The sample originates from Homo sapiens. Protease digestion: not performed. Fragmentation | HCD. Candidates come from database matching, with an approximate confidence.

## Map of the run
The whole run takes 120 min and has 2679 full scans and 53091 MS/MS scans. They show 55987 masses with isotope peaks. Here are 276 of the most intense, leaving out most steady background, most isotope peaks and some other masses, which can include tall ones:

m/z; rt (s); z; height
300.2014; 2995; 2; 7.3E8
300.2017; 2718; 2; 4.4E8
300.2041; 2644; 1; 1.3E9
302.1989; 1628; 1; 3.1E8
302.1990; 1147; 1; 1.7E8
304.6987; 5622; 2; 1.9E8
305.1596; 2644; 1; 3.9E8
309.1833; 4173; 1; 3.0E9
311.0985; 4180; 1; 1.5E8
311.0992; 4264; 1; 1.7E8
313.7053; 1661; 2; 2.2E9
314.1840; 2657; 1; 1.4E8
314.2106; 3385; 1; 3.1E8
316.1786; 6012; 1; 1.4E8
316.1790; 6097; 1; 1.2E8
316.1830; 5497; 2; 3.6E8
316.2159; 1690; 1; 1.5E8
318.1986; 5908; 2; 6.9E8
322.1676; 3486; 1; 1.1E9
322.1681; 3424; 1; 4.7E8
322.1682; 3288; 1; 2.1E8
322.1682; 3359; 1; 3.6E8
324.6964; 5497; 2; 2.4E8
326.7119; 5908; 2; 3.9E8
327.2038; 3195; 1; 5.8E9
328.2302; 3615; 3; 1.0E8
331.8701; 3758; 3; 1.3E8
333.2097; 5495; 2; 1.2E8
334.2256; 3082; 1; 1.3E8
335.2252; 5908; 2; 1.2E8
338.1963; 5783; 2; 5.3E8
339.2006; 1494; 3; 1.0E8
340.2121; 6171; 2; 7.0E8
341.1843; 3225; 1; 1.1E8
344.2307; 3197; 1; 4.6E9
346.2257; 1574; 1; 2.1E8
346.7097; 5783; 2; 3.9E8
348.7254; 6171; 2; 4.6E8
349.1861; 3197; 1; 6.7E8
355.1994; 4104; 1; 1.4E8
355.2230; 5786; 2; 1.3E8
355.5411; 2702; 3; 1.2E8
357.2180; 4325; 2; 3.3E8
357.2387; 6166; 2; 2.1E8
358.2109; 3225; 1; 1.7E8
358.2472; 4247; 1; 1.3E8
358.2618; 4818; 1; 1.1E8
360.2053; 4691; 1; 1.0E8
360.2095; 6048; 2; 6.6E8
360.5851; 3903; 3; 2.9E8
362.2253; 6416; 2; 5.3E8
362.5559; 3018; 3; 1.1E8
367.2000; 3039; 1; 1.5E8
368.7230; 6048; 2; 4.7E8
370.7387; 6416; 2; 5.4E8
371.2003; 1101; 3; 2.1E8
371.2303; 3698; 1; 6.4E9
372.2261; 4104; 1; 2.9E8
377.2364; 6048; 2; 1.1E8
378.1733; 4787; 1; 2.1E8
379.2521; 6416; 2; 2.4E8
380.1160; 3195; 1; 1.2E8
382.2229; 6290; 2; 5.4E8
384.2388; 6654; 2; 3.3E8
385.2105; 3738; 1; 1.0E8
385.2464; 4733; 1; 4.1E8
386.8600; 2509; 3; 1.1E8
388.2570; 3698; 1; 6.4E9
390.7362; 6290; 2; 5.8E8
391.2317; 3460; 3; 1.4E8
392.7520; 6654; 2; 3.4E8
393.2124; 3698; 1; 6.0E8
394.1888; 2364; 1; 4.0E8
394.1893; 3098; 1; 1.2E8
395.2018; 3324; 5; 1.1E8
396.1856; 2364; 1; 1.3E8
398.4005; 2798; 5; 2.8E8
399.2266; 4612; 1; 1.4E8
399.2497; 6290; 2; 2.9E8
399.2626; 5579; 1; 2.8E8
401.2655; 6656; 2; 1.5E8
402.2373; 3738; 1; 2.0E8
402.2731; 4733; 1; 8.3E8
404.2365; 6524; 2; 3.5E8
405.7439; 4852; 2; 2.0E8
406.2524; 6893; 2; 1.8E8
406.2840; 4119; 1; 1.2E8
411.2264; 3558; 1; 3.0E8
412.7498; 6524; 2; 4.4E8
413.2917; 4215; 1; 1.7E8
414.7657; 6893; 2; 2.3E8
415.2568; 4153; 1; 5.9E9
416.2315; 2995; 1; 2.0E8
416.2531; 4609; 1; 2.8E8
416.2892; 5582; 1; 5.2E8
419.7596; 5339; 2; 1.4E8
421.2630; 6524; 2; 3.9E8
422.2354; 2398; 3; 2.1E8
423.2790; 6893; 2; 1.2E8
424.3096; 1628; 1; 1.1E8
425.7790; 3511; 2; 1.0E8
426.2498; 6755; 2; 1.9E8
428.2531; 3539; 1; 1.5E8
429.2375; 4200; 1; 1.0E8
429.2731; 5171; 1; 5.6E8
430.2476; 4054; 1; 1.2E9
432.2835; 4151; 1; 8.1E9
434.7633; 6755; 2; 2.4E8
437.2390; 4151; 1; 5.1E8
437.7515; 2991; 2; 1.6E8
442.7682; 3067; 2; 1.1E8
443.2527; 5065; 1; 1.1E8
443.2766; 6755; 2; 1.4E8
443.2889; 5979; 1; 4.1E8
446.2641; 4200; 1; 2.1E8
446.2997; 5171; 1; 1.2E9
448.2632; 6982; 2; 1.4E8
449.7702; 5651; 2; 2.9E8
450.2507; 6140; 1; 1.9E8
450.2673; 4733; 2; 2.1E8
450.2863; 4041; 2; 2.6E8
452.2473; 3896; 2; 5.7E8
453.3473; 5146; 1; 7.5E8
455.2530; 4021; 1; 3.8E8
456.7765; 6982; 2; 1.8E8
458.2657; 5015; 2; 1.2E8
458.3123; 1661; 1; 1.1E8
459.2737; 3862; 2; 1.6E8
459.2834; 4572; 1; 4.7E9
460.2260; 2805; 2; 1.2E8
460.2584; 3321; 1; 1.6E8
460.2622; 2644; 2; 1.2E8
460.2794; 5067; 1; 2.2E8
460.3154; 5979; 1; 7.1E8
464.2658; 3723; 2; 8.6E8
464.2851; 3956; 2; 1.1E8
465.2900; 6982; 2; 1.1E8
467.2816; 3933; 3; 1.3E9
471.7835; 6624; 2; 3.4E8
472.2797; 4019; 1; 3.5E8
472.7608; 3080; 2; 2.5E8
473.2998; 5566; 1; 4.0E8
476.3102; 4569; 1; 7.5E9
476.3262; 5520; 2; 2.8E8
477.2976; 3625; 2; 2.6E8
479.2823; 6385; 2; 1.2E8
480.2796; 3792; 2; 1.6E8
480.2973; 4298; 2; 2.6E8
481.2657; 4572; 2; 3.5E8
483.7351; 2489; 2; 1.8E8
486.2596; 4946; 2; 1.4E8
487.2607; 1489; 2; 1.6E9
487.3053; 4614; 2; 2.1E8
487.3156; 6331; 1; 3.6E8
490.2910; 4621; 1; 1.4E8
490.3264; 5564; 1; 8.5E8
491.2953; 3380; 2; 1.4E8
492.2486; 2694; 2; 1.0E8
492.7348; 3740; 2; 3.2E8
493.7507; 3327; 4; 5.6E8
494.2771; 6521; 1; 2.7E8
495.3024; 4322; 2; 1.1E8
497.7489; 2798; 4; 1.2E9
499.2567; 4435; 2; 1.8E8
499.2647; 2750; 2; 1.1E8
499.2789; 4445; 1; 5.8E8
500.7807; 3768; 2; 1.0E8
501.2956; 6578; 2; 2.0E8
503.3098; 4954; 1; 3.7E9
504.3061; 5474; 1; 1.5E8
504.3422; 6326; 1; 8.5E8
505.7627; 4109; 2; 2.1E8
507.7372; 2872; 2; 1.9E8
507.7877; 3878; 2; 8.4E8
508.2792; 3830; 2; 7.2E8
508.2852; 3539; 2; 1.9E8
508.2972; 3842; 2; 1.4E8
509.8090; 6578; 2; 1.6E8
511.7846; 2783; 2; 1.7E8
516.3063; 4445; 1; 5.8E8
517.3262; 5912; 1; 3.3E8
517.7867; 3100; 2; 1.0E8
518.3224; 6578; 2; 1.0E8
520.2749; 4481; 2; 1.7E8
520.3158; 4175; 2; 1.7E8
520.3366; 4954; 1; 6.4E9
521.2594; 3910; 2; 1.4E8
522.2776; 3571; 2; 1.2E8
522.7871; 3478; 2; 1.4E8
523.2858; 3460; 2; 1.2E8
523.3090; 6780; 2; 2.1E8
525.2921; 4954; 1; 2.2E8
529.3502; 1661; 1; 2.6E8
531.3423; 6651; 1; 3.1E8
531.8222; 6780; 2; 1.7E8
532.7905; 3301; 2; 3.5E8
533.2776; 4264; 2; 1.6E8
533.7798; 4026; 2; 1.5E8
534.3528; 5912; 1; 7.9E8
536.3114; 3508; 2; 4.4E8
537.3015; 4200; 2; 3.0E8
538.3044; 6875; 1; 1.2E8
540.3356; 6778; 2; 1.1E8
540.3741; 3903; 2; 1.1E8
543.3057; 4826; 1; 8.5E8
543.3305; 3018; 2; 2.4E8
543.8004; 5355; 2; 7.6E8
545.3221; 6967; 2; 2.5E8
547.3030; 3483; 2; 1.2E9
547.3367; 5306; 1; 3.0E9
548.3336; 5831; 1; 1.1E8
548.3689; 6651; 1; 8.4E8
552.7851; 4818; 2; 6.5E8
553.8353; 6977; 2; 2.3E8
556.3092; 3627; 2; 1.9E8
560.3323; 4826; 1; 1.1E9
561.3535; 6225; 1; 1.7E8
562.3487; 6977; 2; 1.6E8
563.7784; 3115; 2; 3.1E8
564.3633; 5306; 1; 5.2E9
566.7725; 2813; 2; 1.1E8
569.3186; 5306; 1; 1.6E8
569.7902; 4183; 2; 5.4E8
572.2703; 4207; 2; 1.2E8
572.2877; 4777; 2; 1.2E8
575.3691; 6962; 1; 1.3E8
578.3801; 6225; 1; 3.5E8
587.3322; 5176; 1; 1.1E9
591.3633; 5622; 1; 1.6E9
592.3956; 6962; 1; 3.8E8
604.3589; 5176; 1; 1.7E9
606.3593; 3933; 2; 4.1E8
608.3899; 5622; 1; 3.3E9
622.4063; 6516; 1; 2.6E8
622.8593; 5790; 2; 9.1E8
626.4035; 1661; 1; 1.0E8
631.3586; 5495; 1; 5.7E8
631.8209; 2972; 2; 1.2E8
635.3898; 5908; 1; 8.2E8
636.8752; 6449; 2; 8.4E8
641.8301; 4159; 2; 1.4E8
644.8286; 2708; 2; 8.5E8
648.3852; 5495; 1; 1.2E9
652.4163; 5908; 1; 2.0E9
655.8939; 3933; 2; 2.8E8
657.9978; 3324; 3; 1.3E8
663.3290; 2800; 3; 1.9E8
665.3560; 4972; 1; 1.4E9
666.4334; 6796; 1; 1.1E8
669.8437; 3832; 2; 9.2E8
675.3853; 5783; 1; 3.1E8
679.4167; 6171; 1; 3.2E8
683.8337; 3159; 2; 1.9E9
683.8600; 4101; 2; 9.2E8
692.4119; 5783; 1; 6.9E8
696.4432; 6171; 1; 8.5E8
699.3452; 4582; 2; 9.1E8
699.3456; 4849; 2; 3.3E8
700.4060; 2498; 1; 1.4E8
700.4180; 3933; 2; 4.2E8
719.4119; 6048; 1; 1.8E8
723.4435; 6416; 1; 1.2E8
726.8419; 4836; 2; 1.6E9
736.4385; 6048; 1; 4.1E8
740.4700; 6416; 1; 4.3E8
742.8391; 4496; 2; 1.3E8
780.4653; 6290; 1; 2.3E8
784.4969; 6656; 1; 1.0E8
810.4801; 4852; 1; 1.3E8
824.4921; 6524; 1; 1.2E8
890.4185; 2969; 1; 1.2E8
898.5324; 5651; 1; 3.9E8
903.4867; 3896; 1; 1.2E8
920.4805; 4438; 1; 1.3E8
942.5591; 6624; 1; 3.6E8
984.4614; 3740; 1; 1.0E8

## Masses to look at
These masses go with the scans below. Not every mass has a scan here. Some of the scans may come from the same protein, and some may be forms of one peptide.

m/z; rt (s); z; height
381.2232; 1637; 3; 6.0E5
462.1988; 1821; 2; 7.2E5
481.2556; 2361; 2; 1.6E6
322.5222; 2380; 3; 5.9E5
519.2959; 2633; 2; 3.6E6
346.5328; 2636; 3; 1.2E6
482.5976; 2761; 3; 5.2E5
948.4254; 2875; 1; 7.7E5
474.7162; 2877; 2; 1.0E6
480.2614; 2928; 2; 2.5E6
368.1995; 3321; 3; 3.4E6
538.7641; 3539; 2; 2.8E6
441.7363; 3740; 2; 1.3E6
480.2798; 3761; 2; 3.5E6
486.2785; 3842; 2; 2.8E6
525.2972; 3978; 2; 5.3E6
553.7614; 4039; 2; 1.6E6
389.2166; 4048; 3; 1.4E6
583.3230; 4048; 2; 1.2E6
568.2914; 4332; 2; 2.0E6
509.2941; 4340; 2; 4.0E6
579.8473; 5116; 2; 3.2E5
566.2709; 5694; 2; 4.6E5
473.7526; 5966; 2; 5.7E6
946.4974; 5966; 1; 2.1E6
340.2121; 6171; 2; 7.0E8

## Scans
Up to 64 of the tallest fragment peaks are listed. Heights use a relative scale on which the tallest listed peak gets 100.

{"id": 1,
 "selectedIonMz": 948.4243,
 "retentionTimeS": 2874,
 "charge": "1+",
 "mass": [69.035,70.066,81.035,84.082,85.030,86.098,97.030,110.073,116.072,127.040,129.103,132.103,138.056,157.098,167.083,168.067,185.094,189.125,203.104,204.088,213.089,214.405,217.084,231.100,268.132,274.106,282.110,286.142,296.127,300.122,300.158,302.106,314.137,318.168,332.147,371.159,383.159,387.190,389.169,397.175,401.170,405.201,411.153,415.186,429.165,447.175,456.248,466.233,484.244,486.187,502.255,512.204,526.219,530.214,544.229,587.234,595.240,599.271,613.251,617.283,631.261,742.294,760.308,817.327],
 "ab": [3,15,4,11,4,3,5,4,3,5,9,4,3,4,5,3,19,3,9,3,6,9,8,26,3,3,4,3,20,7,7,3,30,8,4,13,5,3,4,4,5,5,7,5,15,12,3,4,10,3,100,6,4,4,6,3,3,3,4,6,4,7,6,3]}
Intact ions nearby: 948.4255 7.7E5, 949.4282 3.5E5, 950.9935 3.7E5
Marked peaks: 502.26 = y5, 314.14 = int(TDP), 231.10 = b2, 296.13 = int(TDP-H2O), 185.09 = int(PS), 429.17 = b4-H2O, 70.07 = P immonium, 371.16 = int(PSEG), 447.18 = b4, 484.24 = y5-H2O, 203.10 = a2, 318.17 = y3, 217.08 = int(TD), 742.29 = b7-H2O, 300.12 = int(DPS), 300.16 = y3-H2O, 760.31 = b7, 617.28 = y6, 213.09 = int(DP), 544.23 = b5, 167.08 = int(PS-H2O), 405.20 = y4, 401.17 = int(TDPS), 332.15 = b3, 613.25 = b6-H2O, 132.10 = y1, 631.26 = b6, 526.22 = b5-H2O, 282.11 = int(DPS-H2O), 157.10 = int(PS-CO), 387.19 = y4-H2O, 86.10 = L/I immonium, 274.11 = int(SEG), 189.13 = y2, 817.33 = b8, 599.27 = y6-H2O
Top candidate: TETDPSEGL
Match probability: 0.99

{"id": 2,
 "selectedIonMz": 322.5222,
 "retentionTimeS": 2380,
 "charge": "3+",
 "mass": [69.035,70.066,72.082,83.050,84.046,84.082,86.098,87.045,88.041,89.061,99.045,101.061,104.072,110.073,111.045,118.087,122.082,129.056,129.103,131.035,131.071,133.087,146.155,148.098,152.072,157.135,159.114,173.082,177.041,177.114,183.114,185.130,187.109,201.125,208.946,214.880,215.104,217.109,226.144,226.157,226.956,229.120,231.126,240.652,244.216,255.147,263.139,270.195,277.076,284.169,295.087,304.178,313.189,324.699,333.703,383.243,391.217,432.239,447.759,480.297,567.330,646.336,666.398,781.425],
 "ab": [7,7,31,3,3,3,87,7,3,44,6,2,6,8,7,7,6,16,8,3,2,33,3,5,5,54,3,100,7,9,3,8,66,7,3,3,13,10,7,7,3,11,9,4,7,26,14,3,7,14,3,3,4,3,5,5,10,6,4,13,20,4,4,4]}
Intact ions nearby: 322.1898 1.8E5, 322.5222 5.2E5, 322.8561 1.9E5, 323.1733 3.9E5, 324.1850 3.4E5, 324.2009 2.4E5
Marked peaks: 86.10 = L/I immonium, 157.14 = a2, 72.08 = V immonium, 255.15 = y2, 567.33 = y5, 284.17 = y5 2+, 480.30 = y4, 391.22 = y7 2+, 185.13 = b2, 110.07 = H immonium, 70.07 = P immonium, 118.09 = y1, 333.70 = y6 2+, 383.24 = y3, 447.76 = y8 2+, 313.19 = int(SPK), 666.40 = y6, 781.43 = y7, 240.65 = y4 2+, 88.04 = D immonium, 84.08 = K-NH3 immonium, 324.70 = y6-H2O 2+
Top candidate: ALDVSPKHV
Match probability: 0.99

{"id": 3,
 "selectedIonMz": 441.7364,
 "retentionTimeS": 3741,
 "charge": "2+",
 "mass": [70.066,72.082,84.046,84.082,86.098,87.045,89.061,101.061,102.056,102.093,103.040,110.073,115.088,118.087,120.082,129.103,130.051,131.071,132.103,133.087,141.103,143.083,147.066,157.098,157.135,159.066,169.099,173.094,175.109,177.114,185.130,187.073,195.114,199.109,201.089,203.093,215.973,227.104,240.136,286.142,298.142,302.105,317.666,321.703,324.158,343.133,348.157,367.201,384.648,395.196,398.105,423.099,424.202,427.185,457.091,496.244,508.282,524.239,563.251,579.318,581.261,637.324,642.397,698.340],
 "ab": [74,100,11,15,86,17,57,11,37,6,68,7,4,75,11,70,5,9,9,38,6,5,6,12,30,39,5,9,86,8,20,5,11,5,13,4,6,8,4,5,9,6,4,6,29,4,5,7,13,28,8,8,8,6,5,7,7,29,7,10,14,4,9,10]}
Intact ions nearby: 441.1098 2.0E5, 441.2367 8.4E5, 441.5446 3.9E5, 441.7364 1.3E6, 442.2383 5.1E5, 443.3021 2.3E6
Marked peaks: 72.08 = V immonium, 175.11 = y2, 86.10 = L/I immonium, 118.09 = y1, 70.07 = P immonium, 102.06 = E immonium, 157.14 = a2, 324.16 = int(PPE), 524.24 = int(PPEAE), 395.20 = int(APPE), 185.13 = b2, 581.26 = int(PPEAEG), 201.09 = int(EA), 157.10 = y2-H2O, 195.11 = int(PP), 84.05 = E-H2O immonium, 698.34 = y7, 579.32 = b6, 298.14 = int(PEA), 173.09 = int(EA-CO), 227.10 = int(PE), 508.28 = b5, 427.19 = int(PEAE), 141.10 = int(AP-CO), 169.10 = int(AP), 187.07 = int(EG), 286.14 = y3-H2O, 199.11 = int(PE-CO)
Top candidate: IAPPEAEGV
Match probability: 0.99

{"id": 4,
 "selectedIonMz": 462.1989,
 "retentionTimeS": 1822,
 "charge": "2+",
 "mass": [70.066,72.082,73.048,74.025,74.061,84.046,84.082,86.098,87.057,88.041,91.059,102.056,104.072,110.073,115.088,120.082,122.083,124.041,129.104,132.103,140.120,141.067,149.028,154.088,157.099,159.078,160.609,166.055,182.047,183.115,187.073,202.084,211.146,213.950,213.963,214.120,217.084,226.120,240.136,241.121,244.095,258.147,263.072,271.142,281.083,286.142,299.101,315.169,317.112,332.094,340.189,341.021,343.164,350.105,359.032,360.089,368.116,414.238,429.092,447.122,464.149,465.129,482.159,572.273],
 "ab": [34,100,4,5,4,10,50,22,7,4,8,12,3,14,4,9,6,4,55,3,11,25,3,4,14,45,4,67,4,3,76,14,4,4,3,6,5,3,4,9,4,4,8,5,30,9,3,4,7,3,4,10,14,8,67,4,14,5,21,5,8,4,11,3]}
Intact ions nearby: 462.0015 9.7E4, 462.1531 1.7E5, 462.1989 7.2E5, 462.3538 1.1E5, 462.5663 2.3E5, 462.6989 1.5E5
Marked peaks: 72.08 = V immonium, 187.07 = b2, 166.06 = y1, 129.10 = int(VG-CO), 159.08 = a2, 281.08 = y2, 343.16 = b4, 368.12 = y3, 157.10 = int(VG), 202.08 = int(NS), 102.06 = E immonium, 482.16 = y4, 84.05 = E-H2O immonium, 286.14 = b3, 350.11 = y3-H2O, 464.15 = y4-H2O, 263.07 = y2-H2O, 87.06 = N immonium, 317.11 = int(NSD), 214.12 = int(VN), 217.08 = y2-CH4SO, 271.14 = int(GVN), 465.13 = y4-NH3, 258.15 = a3, 315.17 = a4, 88.04 = D immonium, 299.10 = int(NSD-H2O)
Top candidate: GEVGVNSDM(ox)
Match probability: 0.99

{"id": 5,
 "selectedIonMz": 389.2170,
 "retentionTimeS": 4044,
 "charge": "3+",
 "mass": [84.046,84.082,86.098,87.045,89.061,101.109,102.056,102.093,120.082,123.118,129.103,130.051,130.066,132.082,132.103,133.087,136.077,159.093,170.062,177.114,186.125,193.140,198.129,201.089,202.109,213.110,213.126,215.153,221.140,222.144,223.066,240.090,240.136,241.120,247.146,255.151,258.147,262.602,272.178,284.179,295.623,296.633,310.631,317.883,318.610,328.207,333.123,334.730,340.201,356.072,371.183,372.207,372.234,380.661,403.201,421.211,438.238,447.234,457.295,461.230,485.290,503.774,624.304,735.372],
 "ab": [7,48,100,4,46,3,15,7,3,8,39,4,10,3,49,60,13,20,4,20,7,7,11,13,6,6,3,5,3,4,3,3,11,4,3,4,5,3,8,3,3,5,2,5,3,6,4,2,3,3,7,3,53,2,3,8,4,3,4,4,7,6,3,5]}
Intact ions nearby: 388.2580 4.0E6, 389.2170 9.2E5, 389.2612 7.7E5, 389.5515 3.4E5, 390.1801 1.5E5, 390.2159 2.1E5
Marked peaks: 86.10 = L/I immonium, 132.10 = y1, 84.08 = K-NH3 immonium, 159.09 = W immonium, 102.06 = E immonium, 136.08 = Y immonium, 240.14 = b2-H2O, 421.21 = b3, 84.05 = E-H2O immonium, 485.29 = int(GKWL), 735.37 = b6, 258.15 = b2, 241.12 = b2-NH3, 461.23 = b7 2+, 403.20 = b3-H2O, 101.11 = a1, 372.21 = int(GKW)
Top candidate: KEYEGKWLL
Match probability: 0.99

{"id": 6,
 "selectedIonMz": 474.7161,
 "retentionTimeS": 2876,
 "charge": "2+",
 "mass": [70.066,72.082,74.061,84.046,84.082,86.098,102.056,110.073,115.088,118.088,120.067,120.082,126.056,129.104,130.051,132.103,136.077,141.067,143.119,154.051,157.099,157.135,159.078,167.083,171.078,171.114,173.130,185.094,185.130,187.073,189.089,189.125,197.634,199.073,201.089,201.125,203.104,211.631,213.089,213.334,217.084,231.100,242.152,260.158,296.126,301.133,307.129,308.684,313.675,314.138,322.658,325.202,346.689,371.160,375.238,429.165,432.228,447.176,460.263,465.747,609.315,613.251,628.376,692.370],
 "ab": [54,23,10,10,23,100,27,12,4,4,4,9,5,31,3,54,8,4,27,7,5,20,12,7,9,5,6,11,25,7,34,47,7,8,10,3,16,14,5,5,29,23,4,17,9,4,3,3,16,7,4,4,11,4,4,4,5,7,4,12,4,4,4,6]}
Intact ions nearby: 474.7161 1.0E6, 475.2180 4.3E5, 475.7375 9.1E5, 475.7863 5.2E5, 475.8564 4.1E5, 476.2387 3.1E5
Same neutral mass as scan 1, in a different charge state and at about the same time. Recurring here: that scan's b2, b4, y1 and y2.
Marked peaks: 86.10 = L/I immonium, 132.10 = y1, 70.07 = P immonium, 189.13 = y2, 102.06 = E immonium, 231.10 = b2, 203.10 = a2, 74.06 = a1, 84.05 = E-H2O immonium, 314.14 = b3-H2O, 447.18 = b4, 171.11 = y2-H2O, 213.09 = b2-H2O, 429.17 = b4-H2O, 371.16 = int(PSEG), 613.25 = b6-H2O
Top candidate: TETDPSEGL
Match probability: 0.99

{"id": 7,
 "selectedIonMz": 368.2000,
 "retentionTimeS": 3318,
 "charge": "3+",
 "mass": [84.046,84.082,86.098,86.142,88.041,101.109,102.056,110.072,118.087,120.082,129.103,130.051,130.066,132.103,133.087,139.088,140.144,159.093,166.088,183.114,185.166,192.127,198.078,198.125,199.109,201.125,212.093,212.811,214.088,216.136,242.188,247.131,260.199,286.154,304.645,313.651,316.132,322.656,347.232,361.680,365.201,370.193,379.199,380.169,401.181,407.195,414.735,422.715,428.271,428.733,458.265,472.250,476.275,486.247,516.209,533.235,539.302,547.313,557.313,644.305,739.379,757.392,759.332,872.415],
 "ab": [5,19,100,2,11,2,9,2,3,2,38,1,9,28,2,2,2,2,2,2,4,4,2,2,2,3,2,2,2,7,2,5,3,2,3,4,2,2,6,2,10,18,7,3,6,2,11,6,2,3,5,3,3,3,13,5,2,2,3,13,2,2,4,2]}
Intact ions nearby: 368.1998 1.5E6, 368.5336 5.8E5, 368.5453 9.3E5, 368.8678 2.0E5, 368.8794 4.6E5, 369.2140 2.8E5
Marked peaks: 86.10 = L/I immonium, 132.10 = y1, 84.08 = K-NH3 immonium, 370.19 = b6-H2O 2+, 516.21 = b4, 644.31 = b5, 88.04 = D immonium, 102.06 = E immonium, 379.20 = b6 2+, 401.18 = b3, 84.05 = E-H2O immonium, 247.13 = y2, 313.65 = b5-H2O 2+, 428.73 = b7 2+, 486.25 = b8 2+, 472.25 = int(DDKI), 242.19 = int(KI), 286.15 = b2, 757.39 = b6, 739.38 = b6-H2O, 101.11 = K immonium, 322.66 = b5 2+
Top candidate: REDDKIVDL
Match probability: 0.99

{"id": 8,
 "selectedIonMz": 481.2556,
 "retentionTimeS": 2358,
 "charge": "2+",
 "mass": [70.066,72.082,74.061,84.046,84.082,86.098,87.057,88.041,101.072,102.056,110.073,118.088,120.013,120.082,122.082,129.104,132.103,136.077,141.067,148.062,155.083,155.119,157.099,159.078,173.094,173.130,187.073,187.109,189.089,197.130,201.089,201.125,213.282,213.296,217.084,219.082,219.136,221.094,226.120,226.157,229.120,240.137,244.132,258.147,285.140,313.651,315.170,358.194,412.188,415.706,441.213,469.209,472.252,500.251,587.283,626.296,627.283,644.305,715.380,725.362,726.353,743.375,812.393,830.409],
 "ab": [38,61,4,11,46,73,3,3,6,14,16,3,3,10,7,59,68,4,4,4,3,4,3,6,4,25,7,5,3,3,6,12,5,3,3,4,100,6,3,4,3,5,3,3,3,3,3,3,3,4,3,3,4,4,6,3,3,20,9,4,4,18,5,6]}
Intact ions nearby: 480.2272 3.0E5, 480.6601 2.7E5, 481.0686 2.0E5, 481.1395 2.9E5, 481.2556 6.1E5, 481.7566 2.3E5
Marked peaks: 219.14 = y2, 86.10 = L/I immonium, 132.10 = y1, 72.08 = V immonium, 129.10 = int(GV-CO), 84.08 = K-NH3 immonium, 644.31 = b7, 743.38 = b8, 102.06 = E immonium, 201.13 = y2-H2O, 84.05 = E-H2O immonium, 715.38 = a8, 187.07 = int(EG), 587.28 = b6, 830.41 = b9, 159.08 = int(AS), 187.11 = int(VS), 812.39 = b9-H2O, 240.14 = b2-H2O, 415.71 = b9 2+, 726.35 = b8-NH3, 725.36 = b8-H2O, 472.25 = parent-H2O 2+, 500.25 = b5, 141.07 = int(AS-H2O), 244.13 = int(SGV), 87.06 = N immonium, 226.12 = int(SGV-H2O), 313.65 = b7-H2O 2+, 315.17 = b3, 285.14 = b6-H2O 2+, 627.28 = b7-NH3, 412.19 = b4-NH3, 258.15 = b2, 626.30 = b7-H2O, 157.10 = int(GV)
Top candidate: KEGNASGVSL
Match probability: 0.99

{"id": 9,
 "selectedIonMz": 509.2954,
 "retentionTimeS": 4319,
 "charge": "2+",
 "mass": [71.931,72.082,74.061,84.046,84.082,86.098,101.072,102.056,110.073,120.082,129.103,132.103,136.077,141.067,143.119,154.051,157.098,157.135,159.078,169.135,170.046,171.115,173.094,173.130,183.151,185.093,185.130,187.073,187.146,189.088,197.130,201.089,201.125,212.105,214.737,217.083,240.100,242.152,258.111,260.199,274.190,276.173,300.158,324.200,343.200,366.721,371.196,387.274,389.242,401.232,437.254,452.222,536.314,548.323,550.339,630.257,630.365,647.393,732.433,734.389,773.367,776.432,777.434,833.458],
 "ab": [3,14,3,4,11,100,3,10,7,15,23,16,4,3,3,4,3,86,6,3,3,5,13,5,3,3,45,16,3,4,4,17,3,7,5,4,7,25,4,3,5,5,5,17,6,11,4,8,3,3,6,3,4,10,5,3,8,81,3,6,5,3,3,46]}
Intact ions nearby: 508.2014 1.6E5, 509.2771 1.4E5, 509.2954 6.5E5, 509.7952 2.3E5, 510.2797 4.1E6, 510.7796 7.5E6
Marked peaks: 86.10 = L/I immonium, 157.14 = a2, 647.39 = y5, 833.46 = y7, 185.13 = b2, 242.15 = b3, 324.20 = y5 2+, 187.07 = int(GE), 72.08 = V immonium, 102.06 = E immonium, 630.37 = y5-NH3, 437.25 = y3, 159.08 = int(GE-CO), 343.20 = a4, 274.19 = y2, 171.12 = int(LG), 300.16 = int(LGE), 550.34 = y4, 371.20 = b4, 84.05 = E-H2O immonium, 136.08 = Y immonium, 143.12 = int(LG-CO), 776.43 = y6
Top candidate: ALGEPLYRV
Match probability: 0.99

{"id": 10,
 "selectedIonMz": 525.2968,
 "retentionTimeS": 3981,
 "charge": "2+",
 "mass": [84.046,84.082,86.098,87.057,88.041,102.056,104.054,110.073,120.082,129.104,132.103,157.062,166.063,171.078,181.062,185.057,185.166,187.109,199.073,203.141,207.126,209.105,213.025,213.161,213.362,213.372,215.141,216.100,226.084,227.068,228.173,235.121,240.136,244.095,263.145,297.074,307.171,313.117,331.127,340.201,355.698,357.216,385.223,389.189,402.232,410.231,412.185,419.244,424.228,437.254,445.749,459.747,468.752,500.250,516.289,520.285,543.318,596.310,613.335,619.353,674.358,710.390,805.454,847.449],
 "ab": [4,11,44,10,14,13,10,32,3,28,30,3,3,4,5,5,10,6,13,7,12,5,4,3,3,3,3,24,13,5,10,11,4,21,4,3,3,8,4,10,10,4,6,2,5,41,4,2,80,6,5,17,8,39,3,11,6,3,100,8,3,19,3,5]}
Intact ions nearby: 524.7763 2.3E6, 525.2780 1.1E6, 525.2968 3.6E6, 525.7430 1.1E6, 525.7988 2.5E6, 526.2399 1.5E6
Marked peaks: 613.34 = b5, 424.23 = b7 2+, 86.10 = L/I immonium, 500.25 = b4, 110.07 = H immonium, 132.10 = y1, 710.39 = b6, 459.75 = b8 2+, 88.04 = D immonium, 207.13 = int(PH-CO), 235.12 = int(PH), 355.70 = b6 2+, 340.20 = y3, 203.14 = y2, 385.22 = b3, 437.25 = y4, 209.11 = int(HA), 847.45 = b7, 307.17 = b5 2+, 596.31 = b5-NH3, 516.29 = parent-H2O 2+, 419.24 = y4-H2O
Top candidate: RLDDLPHAL
Match probability: 0.99

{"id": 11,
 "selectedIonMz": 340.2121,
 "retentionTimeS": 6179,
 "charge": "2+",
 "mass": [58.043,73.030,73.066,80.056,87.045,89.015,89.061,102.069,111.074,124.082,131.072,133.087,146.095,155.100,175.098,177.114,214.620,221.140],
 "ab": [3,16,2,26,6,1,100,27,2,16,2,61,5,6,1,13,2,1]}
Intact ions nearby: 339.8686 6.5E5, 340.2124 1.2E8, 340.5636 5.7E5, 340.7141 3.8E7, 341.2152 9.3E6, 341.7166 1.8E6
Marked peaks: none
Top candidate: unknown

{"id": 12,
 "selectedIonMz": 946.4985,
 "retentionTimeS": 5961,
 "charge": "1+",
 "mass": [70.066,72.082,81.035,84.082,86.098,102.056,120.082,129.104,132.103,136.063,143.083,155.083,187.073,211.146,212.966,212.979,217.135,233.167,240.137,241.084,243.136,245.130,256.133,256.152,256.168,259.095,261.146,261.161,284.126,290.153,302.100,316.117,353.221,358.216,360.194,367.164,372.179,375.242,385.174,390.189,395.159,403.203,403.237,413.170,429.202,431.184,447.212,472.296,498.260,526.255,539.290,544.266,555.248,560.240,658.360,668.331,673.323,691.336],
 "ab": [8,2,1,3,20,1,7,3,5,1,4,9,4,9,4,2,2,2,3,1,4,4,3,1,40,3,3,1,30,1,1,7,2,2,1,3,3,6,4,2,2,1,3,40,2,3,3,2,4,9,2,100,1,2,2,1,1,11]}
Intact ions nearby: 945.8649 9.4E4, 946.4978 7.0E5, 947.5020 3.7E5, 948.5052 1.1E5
Marked peaks: 544.27 = y5, 256.17 = b3, 413.17 = int(PGEE), 284.13 = int(PGE), 86.10 = L/I immonium, 691.34 = y6, 526.26 = y5-H2O, 155.08 = int(PG), 70.07 = P immonium, 316.12 = int(GEE), 120.08 = F immonium, 375.24 = a4, 132.10 = y1, 243.14 = y2-H2O, 143.08 = b2, 187.07 = int(GE), 245.13 = int(FP), 259.10 = int(EE), 261.15 = y2, 403.24 = b4, 372.18 = y3-H2O, 447.21 = y4, 233.17 = int(LF-CO), 358.22 = int(LFP), 390.19 = y3, 217.14 = int(FP-CO), 429.20 = y4-H2O, 241.08 = int(EE-H2O), 261.16 = int(LF), 673.32 = y6-H2O, 102.06 = E immonium
Top candidate: AALFPGEEL
Match probability: 0.99

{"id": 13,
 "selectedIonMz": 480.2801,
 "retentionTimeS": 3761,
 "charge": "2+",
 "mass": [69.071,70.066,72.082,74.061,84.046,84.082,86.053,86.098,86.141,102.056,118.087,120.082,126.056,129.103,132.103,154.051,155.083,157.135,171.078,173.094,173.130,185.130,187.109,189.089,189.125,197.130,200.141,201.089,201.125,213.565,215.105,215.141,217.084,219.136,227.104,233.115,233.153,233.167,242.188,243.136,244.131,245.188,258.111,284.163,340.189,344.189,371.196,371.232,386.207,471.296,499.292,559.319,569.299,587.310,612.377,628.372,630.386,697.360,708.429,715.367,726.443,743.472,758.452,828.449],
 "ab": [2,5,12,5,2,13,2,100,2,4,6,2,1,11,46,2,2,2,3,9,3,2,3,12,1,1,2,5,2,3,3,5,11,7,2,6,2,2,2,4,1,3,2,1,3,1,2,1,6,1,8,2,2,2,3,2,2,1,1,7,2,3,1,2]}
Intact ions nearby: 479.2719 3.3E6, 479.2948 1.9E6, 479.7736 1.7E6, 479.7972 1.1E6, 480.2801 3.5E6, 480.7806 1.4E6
Marked peaks: 86.10 = L/I immonium, 132.10 = y1, 84.08 = K-NH3 immonium, 189.09 = a2, 217.08 = b2, 715.37 = b7, 386.21 = int(KEGA), 215.14 = int(EL-CO), 102.06 = E immonium, 243.14 = int(EL), 612.38 = y6-H2O, 743.47 = y7, 245.19 = y2, 242.19 = int(LK), 569.30 = b5-H2O, 258.11 = int(EGA), 371.20 = int(EGAI), 587.31 = b5, 157.14 = int(AI-CO), 84.05 = E-H2O immonium, 559.32 = a5, 630.39 = y6, 185.13 = int(AI), 828.45 = b8, 726.44 = y7-NH3, 371.23 = int(ELK), 697.36 = b7-H2O
Top candidate: SELKEGAIL
Match probability: 0.99

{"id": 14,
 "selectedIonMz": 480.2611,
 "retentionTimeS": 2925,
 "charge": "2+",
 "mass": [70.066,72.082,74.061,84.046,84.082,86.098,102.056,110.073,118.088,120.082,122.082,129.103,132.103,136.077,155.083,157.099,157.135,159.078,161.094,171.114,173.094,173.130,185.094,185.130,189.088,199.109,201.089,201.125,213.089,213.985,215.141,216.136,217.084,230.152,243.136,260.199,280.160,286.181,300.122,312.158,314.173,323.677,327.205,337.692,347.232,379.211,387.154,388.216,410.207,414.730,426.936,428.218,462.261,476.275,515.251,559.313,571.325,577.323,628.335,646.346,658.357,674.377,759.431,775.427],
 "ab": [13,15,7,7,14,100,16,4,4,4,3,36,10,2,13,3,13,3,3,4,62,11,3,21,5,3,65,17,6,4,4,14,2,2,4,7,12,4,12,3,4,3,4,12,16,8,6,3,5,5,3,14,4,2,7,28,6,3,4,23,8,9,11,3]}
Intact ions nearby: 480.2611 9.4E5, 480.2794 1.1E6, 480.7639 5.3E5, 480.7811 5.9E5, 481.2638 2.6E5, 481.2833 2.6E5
Marked peaks: 86.10 = L/I immonium, 201.09 = b2, 173.09 = a2, 559.31 = y5, 646.35 = y6, 201.13 = int(IS), 347.23 = y3, 102.06 = E immonium, 84.08 = K-NH3 immonium, 216.14 = int(SK), 428.22 = int(PDSK), 70.07 = P immonium, 300.12 = int(SPD), 280.16 = y5 2+, 173.13 = int(IS-CO), 759.43 = y7, 132.10 = y1, 84.05 = E-H2O immonium, 260.20 = y2, 213.09 = int(PD), 387.15 = int(SPDS), 314.17 = b3, 286.18 = a3, 462.26 = y4, 243.14 = int(EI), 215.14 = int(EI-CO), 628.34 = y6-H2O, 185.09 = int(SP), 323.68 = y6 2+, 157.10 = int(SP-CO)
Top candidate: AEISPDSKL
Match probability: 0.99

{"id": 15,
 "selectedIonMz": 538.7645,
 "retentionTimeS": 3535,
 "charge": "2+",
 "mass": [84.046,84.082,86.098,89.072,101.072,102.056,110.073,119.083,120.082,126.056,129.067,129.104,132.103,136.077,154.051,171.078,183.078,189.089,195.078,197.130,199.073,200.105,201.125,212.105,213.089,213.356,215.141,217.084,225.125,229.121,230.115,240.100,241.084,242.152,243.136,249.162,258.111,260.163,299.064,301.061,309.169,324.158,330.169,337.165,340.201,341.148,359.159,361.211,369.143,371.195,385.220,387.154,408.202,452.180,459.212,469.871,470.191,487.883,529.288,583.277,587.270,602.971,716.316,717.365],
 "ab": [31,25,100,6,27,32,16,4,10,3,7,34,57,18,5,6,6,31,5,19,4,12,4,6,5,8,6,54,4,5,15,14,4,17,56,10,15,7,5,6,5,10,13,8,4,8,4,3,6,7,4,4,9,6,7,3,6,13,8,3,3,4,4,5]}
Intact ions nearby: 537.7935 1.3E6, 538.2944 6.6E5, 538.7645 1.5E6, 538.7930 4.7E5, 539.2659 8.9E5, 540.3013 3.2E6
Marked peaks: 86.10 = L/I immonium, 132.10 = y1, 243.14 = y2-NH3, 217.08 = b2, 102.06 = E immonium, 84.05 = E-H2O immonium, 189.09 = a2, 101.07 = Q immonium, 242.15 = y2-H2O, 258.11 = int(EQ), 230.12 = int(TQ), 240.10 = int(EQ-H2O), 330.17 = b3, 341.15 = int(QET-H2O), 371.20 = int(IEQ), 260.16 = y2, 459.21 = b4, 212.11 = int(TQ-H2O), 369.14 = int(EQE-H2O), 716.32 = b6, 199.07 = b2-H2O, 359.16 = int(QET), 387.15 = int(EQE), 361.21 = y3, 587.27 = b5
Top candidate: SEIEQETQL
Match probability: 0.98

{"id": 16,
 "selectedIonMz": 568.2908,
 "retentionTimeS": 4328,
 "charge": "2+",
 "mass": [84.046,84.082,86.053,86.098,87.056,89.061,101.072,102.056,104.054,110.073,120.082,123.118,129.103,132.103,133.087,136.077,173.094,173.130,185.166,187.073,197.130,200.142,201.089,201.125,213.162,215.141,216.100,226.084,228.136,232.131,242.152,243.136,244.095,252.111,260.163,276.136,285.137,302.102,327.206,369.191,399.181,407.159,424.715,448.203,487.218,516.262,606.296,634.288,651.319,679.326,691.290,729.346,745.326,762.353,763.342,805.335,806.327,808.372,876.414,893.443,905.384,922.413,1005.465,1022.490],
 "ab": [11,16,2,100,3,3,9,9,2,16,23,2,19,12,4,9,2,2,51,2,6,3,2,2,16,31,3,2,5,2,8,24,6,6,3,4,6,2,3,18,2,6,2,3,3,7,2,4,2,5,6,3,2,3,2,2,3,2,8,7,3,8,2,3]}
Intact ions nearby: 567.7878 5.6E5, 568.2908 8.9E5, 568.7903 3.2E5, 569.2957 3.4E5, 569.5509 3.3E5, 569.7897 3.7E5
Marked peaks: 86.10 = L/I immonium, 215.14 = a2, 243.14 = b2, 120.08 = F immonium, 84.08 = K-NH3 immonium, 132.10 = y1, 84.05 = E-H2O immonium, 101.07 = Q immonium, 102.06 = E immonium, 242.15 = y2-H2O, 876.41 = b8, 893.44 = y8, 276.14 = int(GAF), 729.35 = b7, 1022.49 = y9, 260.16 = y2, 1005.47 = y9-NH3
Top candidate: LEDDKGAFQL
Match probability: 0.99

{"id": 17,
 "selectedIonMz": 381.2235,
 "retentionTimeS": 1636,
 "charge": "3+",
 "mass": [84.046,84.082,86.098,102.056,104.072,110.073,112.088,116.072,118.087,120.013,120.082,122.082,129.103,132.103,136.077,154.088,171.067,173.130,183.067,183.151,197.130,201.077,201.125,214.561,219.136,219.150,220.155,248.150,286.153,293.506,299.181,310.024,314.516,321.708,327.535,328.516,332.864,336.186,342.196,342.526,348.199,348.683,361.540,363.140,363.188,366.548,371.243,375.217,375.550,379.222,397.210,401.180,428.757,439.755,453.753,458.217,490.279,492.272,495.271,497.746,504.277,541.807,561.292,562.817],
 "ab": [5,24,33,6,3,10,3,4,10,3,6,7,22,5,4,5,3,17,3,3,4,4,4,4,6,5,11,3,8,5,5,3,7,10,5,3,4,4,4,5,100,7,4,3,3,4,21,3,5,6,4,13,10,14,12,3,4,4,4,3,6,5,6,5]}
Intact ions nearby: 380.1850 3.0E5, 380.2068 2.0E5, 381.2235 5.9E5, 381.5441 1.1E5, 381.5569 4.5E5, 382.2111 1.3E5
Marked peaks: 86.10 = L/I immonium, 371.24 = y6 2+, 401.18 = b3, 453.75 = b7-NH3 2+, 428.76 = y7 2+, 118.09 = y1, 286.15 = b2, 348.68 = b5-NH3 2+, 504.28 = b8-NH3 2+, 219.14 = y2, 102.06 = E immonium, 84.05 = E-H2O immonium, 375.55 = parent-NH3 3+, 201.13 = y2-H2O, 397.21 = b6-NH3 2+, 375.22 = parent-H2O 3+, 112.09 = R-NH3 immonium
Top candidate: REDRRPITV
Match probability: 0.99

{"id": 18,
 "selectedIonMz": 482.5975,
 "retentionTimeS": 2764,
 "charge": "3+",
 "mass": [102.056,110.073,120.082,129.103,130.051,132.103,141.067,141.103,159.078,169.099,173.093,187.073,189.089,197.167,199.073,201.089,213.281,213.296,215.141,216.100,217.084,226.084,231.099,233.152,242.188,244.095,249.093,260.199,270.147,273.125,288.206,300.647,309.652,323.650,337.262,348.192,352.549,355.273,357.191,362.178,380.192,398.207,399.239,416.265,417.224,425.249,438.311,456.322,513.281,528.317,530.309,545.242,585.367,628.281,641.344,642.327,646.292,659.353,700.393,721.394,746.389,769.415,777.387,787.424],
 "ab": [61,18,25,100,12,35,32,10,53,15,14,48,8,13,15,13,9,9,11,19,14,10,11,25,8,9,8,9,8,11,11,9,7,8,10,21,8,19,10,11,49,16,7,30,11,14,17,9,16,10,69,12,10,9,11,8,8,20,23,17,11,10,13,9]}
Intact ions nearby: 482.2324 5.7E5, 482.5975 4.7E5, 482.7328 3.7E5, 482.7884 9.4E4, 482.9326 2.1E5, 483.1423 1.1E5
Marked peaks: 530.31 = y4, 102.06 = E immonium, 132.10 = y1, 416.27 = y3, 700.39 = b6, 659.35 = y5, 355.27 = b3, 438.31 = b4-H2O, 513.28 = y4-NH3, 746.39 = y6, 641.34 = y5-H2O, 288.21 = y2, 769.42 = b7-H2O, 585.37 = b5, 337.26 = b3-H2O, 456.32 = b4, 787.42 = b7, 242.19 = b2, 642.33 = y5-NH3, 399.24 = y3-NH3
Top candidate: KLLTEDSENQRL
Match probability: 0.99

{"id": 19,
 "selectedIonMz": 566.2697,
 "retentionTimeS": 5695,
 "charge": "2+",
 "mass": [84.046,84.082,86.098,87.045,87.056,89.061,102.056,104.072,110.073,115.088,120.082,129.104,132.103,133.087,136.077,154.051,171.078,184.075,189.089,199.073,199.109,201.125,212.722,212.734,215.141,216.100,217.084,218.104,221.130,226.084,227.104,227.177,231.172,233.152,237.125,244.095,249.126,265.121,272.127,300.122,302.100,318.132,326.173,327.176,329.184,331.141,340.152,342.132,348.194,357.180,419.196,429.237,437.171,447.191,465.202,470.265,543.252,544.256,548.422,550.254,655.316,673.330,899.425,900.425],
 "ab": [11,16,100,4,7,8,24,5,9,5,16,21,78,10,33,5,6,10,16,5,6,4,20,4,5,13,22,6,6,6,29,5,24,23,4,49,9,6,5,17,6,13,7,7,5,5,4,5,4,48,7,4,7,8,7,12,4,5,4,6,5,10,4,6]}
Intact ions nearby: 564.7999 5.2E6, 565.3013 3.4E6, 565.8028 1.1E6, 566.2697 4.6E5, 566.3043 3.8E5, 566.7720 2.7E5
Marked peaks: 86.10 = L/I immonium, 132.10 = y1, 136.08 = Y immonium, 102.06 = E immonium, 233.15 = y2, 217.08 = b2, 300.12 = b3-H2O, 120.08 = F immonium, 189.09 = a2, 318.13 = b3, 84.05 = E-H2O immonium, 249.13 = int(TF), 447.19 = b4-H2O, 419.20 = int(FVGD), 465.20 = b4, 437.17 = int(GDYT), 265.12 = int(YT), 221.13 = int(TF-CO), 550.25 = y5-H2O, 199.07 = b2-H2O, 215.14 = y2-H2O, 272.13 = int(VGD), 348.19 = int(TFV), 237.13 = int(YT-CO)
Top candidate: SETFVGDYTL
Match probability: 0.99

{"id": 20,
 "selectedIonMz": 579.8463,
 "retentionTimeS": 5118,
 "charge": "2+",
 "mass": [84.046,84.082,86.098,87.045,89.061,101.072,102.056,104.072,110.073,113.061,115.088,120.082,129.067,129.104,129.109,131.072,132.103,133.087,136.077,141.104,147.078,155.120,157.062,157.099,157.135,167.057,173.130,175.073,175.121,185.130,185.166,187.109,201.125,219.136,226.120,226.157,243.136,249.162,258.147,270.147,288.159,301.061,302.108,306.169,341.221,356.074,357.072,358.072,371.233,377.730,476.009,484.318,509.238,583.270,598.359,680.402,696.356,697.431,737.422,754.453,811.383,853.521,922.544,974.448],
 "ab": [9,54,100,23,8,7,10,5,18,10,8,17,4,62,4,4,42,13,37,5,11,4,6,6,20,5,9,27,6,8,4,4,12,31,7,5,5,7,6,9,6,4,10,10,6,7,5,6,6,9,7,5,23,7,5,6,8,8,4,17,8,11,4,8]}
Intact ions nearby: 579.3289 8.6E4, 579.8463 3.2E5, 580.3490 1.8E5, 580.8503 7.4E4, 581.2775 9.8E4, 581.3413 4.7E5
Marked peaks: 86.10 = L/I immonium, 84.08 = K-NH3 immonium, 132.10 = y1, 219.14 = y2, 754.45 = b7, 201.13 = y2-H2O, 853.52 = b8, 102.06 = E immonium, 306.17 = y3, 377.73 = b7 2+, 84.05 = E-H2O immonium, 697.43 = b6, 288.16 = y3-H2O, 680.40 = b6-NH3, 258.15 = b2, 371.23 = b3, 341.22 = int(LLN), 598.36 = b5, 484.32 = b4, 737.42 = b7-NH3, 922.54 = b9-H2O
Top candidate: KELLNVGVSSL
Match probability: 0.99

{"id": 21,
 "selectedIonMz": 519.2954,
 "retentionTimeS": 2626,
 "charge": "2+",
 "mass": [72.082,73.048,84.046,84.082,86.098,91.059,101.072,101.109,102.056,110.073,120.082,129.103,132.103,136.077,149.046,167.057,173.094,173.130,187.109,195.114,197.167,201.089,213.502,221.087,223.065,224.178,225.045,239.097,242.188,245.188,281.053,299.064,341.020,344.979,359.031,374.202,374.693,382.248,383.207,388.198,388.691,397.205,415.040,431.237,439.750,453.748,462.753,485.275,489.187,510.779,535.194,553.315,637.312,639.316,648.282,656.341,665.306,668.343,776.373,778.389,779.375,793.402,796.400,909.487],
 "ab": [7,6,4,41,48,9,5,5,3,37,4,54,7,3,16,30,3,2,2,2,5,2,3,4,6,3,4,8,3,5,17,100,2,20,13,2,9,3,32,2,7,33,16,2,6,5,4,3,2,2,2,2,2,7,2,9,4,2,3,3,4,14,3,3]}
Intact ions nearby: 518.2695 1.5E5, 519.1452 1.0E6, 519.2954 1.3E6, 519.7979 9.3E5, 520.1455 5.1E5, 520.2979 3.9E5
Marked peaks: 86.10 = L/I immonium, 84.08 = K-NH3 immonium, 110.07 = H immonium, 397.21 = b7 2+, 793.40 = b7, 656.34 = b6, 639.32 = b6-NH3, 132.10 = y1, 388.69 = b7-NH3 2+, 245.19 = y2, 101.07 = Q immonium, 101.11 = a1, 453.75 = b8 2+, 779.38 = y7-NH3, 84.05 = Q-NH3 immonium, 778.39 = y7-H2O, 776.37 = b7-NH3, 909.49 = y8, 485.28 = b4, 242.19 = b2, 796.40 = y7, 382.25 = y3, 224.18 = b2-H2O, 510.78 = parent-NH3 2+, 668.34 = y6, 388.20 = b7-H2O 2+, 553.32 = y5
Top candidate: KLQDGNHLL
Match probability: 0.99

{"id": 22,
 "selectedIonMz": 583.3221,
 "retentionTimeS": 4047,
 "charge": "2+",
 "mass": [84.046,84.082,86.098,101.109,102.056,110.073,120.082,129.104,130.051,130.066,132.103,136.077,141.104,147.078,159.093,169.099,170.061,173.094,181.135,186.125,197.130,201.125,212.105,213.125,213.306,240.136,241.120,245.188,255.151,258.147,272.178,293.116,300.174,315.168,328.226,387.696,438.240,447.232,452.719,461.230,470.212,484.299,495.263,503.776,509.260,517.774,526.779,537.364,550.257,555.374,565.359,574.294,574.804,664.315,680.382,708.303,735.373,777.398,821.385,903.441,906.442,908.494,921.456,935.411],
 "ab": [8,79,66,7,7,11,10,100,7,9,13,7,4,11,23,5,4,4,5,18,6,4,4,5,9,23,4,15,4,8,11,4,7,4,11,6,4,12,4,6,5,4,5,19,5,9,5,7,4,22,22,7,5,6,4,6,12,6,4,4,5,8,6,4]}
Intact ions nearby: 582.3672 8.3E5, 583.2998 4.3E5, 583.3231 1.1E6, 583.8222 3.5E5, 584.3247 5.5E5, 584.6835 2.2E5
Same neutral mass as scan 5, in a different charge state and at about the same time. Shared peaks include scan 5's b2, b6, b7 2+ and y1.
Marked peaks: 84.08 = K-NH3 immonium, 86.10 = L/I immonium, 159.09 = W immonium, 240.14 = b2-H2O, 245.19 = y2, 132.10 = y1, 735.37 = b6, 517.77 = b8 2+, 84.05 = E-H2O immonium, 258.15 = b2, 908.49 = y7, 102.06 = E immonium, 101.11 = a1, 136.08 = Y immonium, 921.46 = b7, 461.23 = b7 2+, 574.80 = parent-NH3 2+, 509.26 = b8-NH3 2+, 241.12 = b2-NH3, 315.17 = int(EGK), 452.72 = b7-NH3 2+, 903.44 = b7-H2O, 550.26 = b4
Top candidate: KEYEGKWLL
Match probability: 0.99

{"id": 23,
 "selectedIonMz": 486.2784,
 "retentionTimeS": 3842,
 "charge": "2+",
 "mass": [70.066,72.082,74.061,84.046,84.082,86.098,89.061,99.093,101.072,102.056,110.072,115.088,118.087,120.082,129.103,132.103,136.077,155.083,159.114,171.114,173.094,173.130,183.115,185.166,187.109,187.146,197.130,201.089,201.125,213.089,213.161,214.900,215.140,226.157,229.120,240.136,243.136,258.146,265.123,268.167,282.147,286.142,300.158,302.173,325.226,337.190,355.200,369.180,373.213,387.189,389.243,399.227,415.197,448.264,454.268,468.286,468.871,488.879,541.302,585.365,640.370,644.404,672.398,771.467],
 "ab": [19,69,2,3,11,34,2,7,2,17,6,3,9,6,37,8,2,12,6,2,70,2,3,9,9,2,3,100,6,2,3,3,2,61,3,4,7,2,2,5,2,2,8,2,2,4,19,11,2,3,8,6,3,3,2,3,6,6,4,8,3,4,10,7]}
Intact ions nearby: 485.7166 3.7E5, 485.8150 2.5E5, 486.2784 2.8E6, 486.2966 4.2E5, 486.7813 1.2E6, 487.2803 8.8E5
Marked peaks: 201.09 = b2, 173.09 = a2, 72.08 = V immonium, 226.16 = int(PK), 86.10 = L/I immonium, 355.20 = int(PKE), 70.07 = P immonium, 102.06 = E immonium, 84.08 = K-NH3 immonium, 369.18 = b4-H2O, 672.40 = y6, 187.11 = int(VS), 389.24 = y3, 132.10 = y1, 585.37 = y5, 300.16 = b3, 771.47 = y7, 243.14 = y2-H2O, 159.11 = int(VS-CO), 201.13 = int(EV-CO), 240.14 = int(KE-H2O), 337.19 = int(PKE-H2O), 468.29 = y4-H2O, 84.05 = E-H2O immonium, 197.13 = int(VP), 229.12 = int(EV), 387.19 = b4, 258.15 = int(KE), 454.27 = int(VPKE), 282.15 = b3-H2O, 325.23 = int(VPK)
Top candidate: AEVSVPKEL
Match probability: 0.99

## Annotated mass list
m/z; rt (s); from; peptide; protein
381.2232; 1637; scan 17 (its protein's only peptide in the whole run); REDRRPITV; DENND1A (rests on one peptide)
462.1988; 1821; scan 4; GEVGVNSDM(ox); TASOR2
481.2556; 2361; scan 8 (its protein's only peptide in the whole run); KEGNASGVSL; EEF1A2 (rests on one peptide)
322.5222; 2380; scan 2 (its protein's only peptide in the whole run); ALDVSPKHV; VRK3 (rests on one peptide)
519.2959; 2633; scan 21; KLQDGNHLL; GSTA4
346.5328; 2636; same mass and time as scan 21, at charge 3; KLQDGNHLL; GSTA4
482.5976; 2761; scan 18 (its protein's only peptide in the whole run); KLLTEDSENQRL; E2F3 (rests on one peptide)
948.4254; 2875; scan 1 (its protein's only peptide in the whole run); TETDPSEGL; CACYBP (rests on one peptide)
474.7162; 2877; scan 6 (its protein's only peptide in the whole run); TETDPSEGL; CACYBP (rests on one peptide)
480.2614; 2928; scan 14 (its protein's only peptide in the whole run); AEISPDSKL; TAF5L (rests on one peptide)
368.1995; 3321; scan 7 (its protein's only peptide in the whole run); REDDKIVDL; ERCC3 (rests on one peptide)
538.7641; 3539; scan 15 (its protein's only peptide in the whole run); SEIEQETQL; EML5 (rests on one peptide)
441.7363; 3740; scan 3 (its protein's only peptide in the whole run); IAPPEAEGV; PPTC7 (rests on one peptide)
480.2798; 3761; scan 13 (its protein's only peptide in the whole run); SELKEGAIL; CDCA3 (rests on one peptide)
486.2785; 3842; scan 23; AEVSVPKEL; LTA4H
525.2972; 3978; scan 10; RLDDLPHAL; HBQ1 (or a close relative)
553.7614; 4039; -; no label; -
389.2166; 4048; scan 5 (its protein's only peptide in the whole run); KEYEGKWLL; USP1 (rests on one peptide)
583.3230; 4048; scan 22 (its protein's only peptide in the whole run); KEYEGKWLL; USP1 (rests on one peptide)
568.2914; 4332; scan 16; LEDDKGAFQL; FBXO5
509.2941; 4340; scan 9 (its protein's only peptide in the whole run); ALGEPLYRV; PICK1 (rests on one peptide)
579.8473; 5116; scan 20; KELLNVGVSSL; TASOR2
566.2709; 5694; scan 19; SETFVGDYTL; PLCG1
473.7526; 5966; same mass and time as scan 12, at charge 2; AALFPGEEL; KLF5
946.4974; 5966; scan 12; AALFPGEEL; KLF5
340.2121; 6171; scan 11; probably a PEG-type polymer or detergent, one of a series with steps of C2H4O; -

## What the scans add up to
- Scans 4 and 20: 2 peptides of Protein TASOR 2 (TASOR2, Q5VWN6). These scans cover residues 1742-1752 and 1814-1822 of its 2430 residues.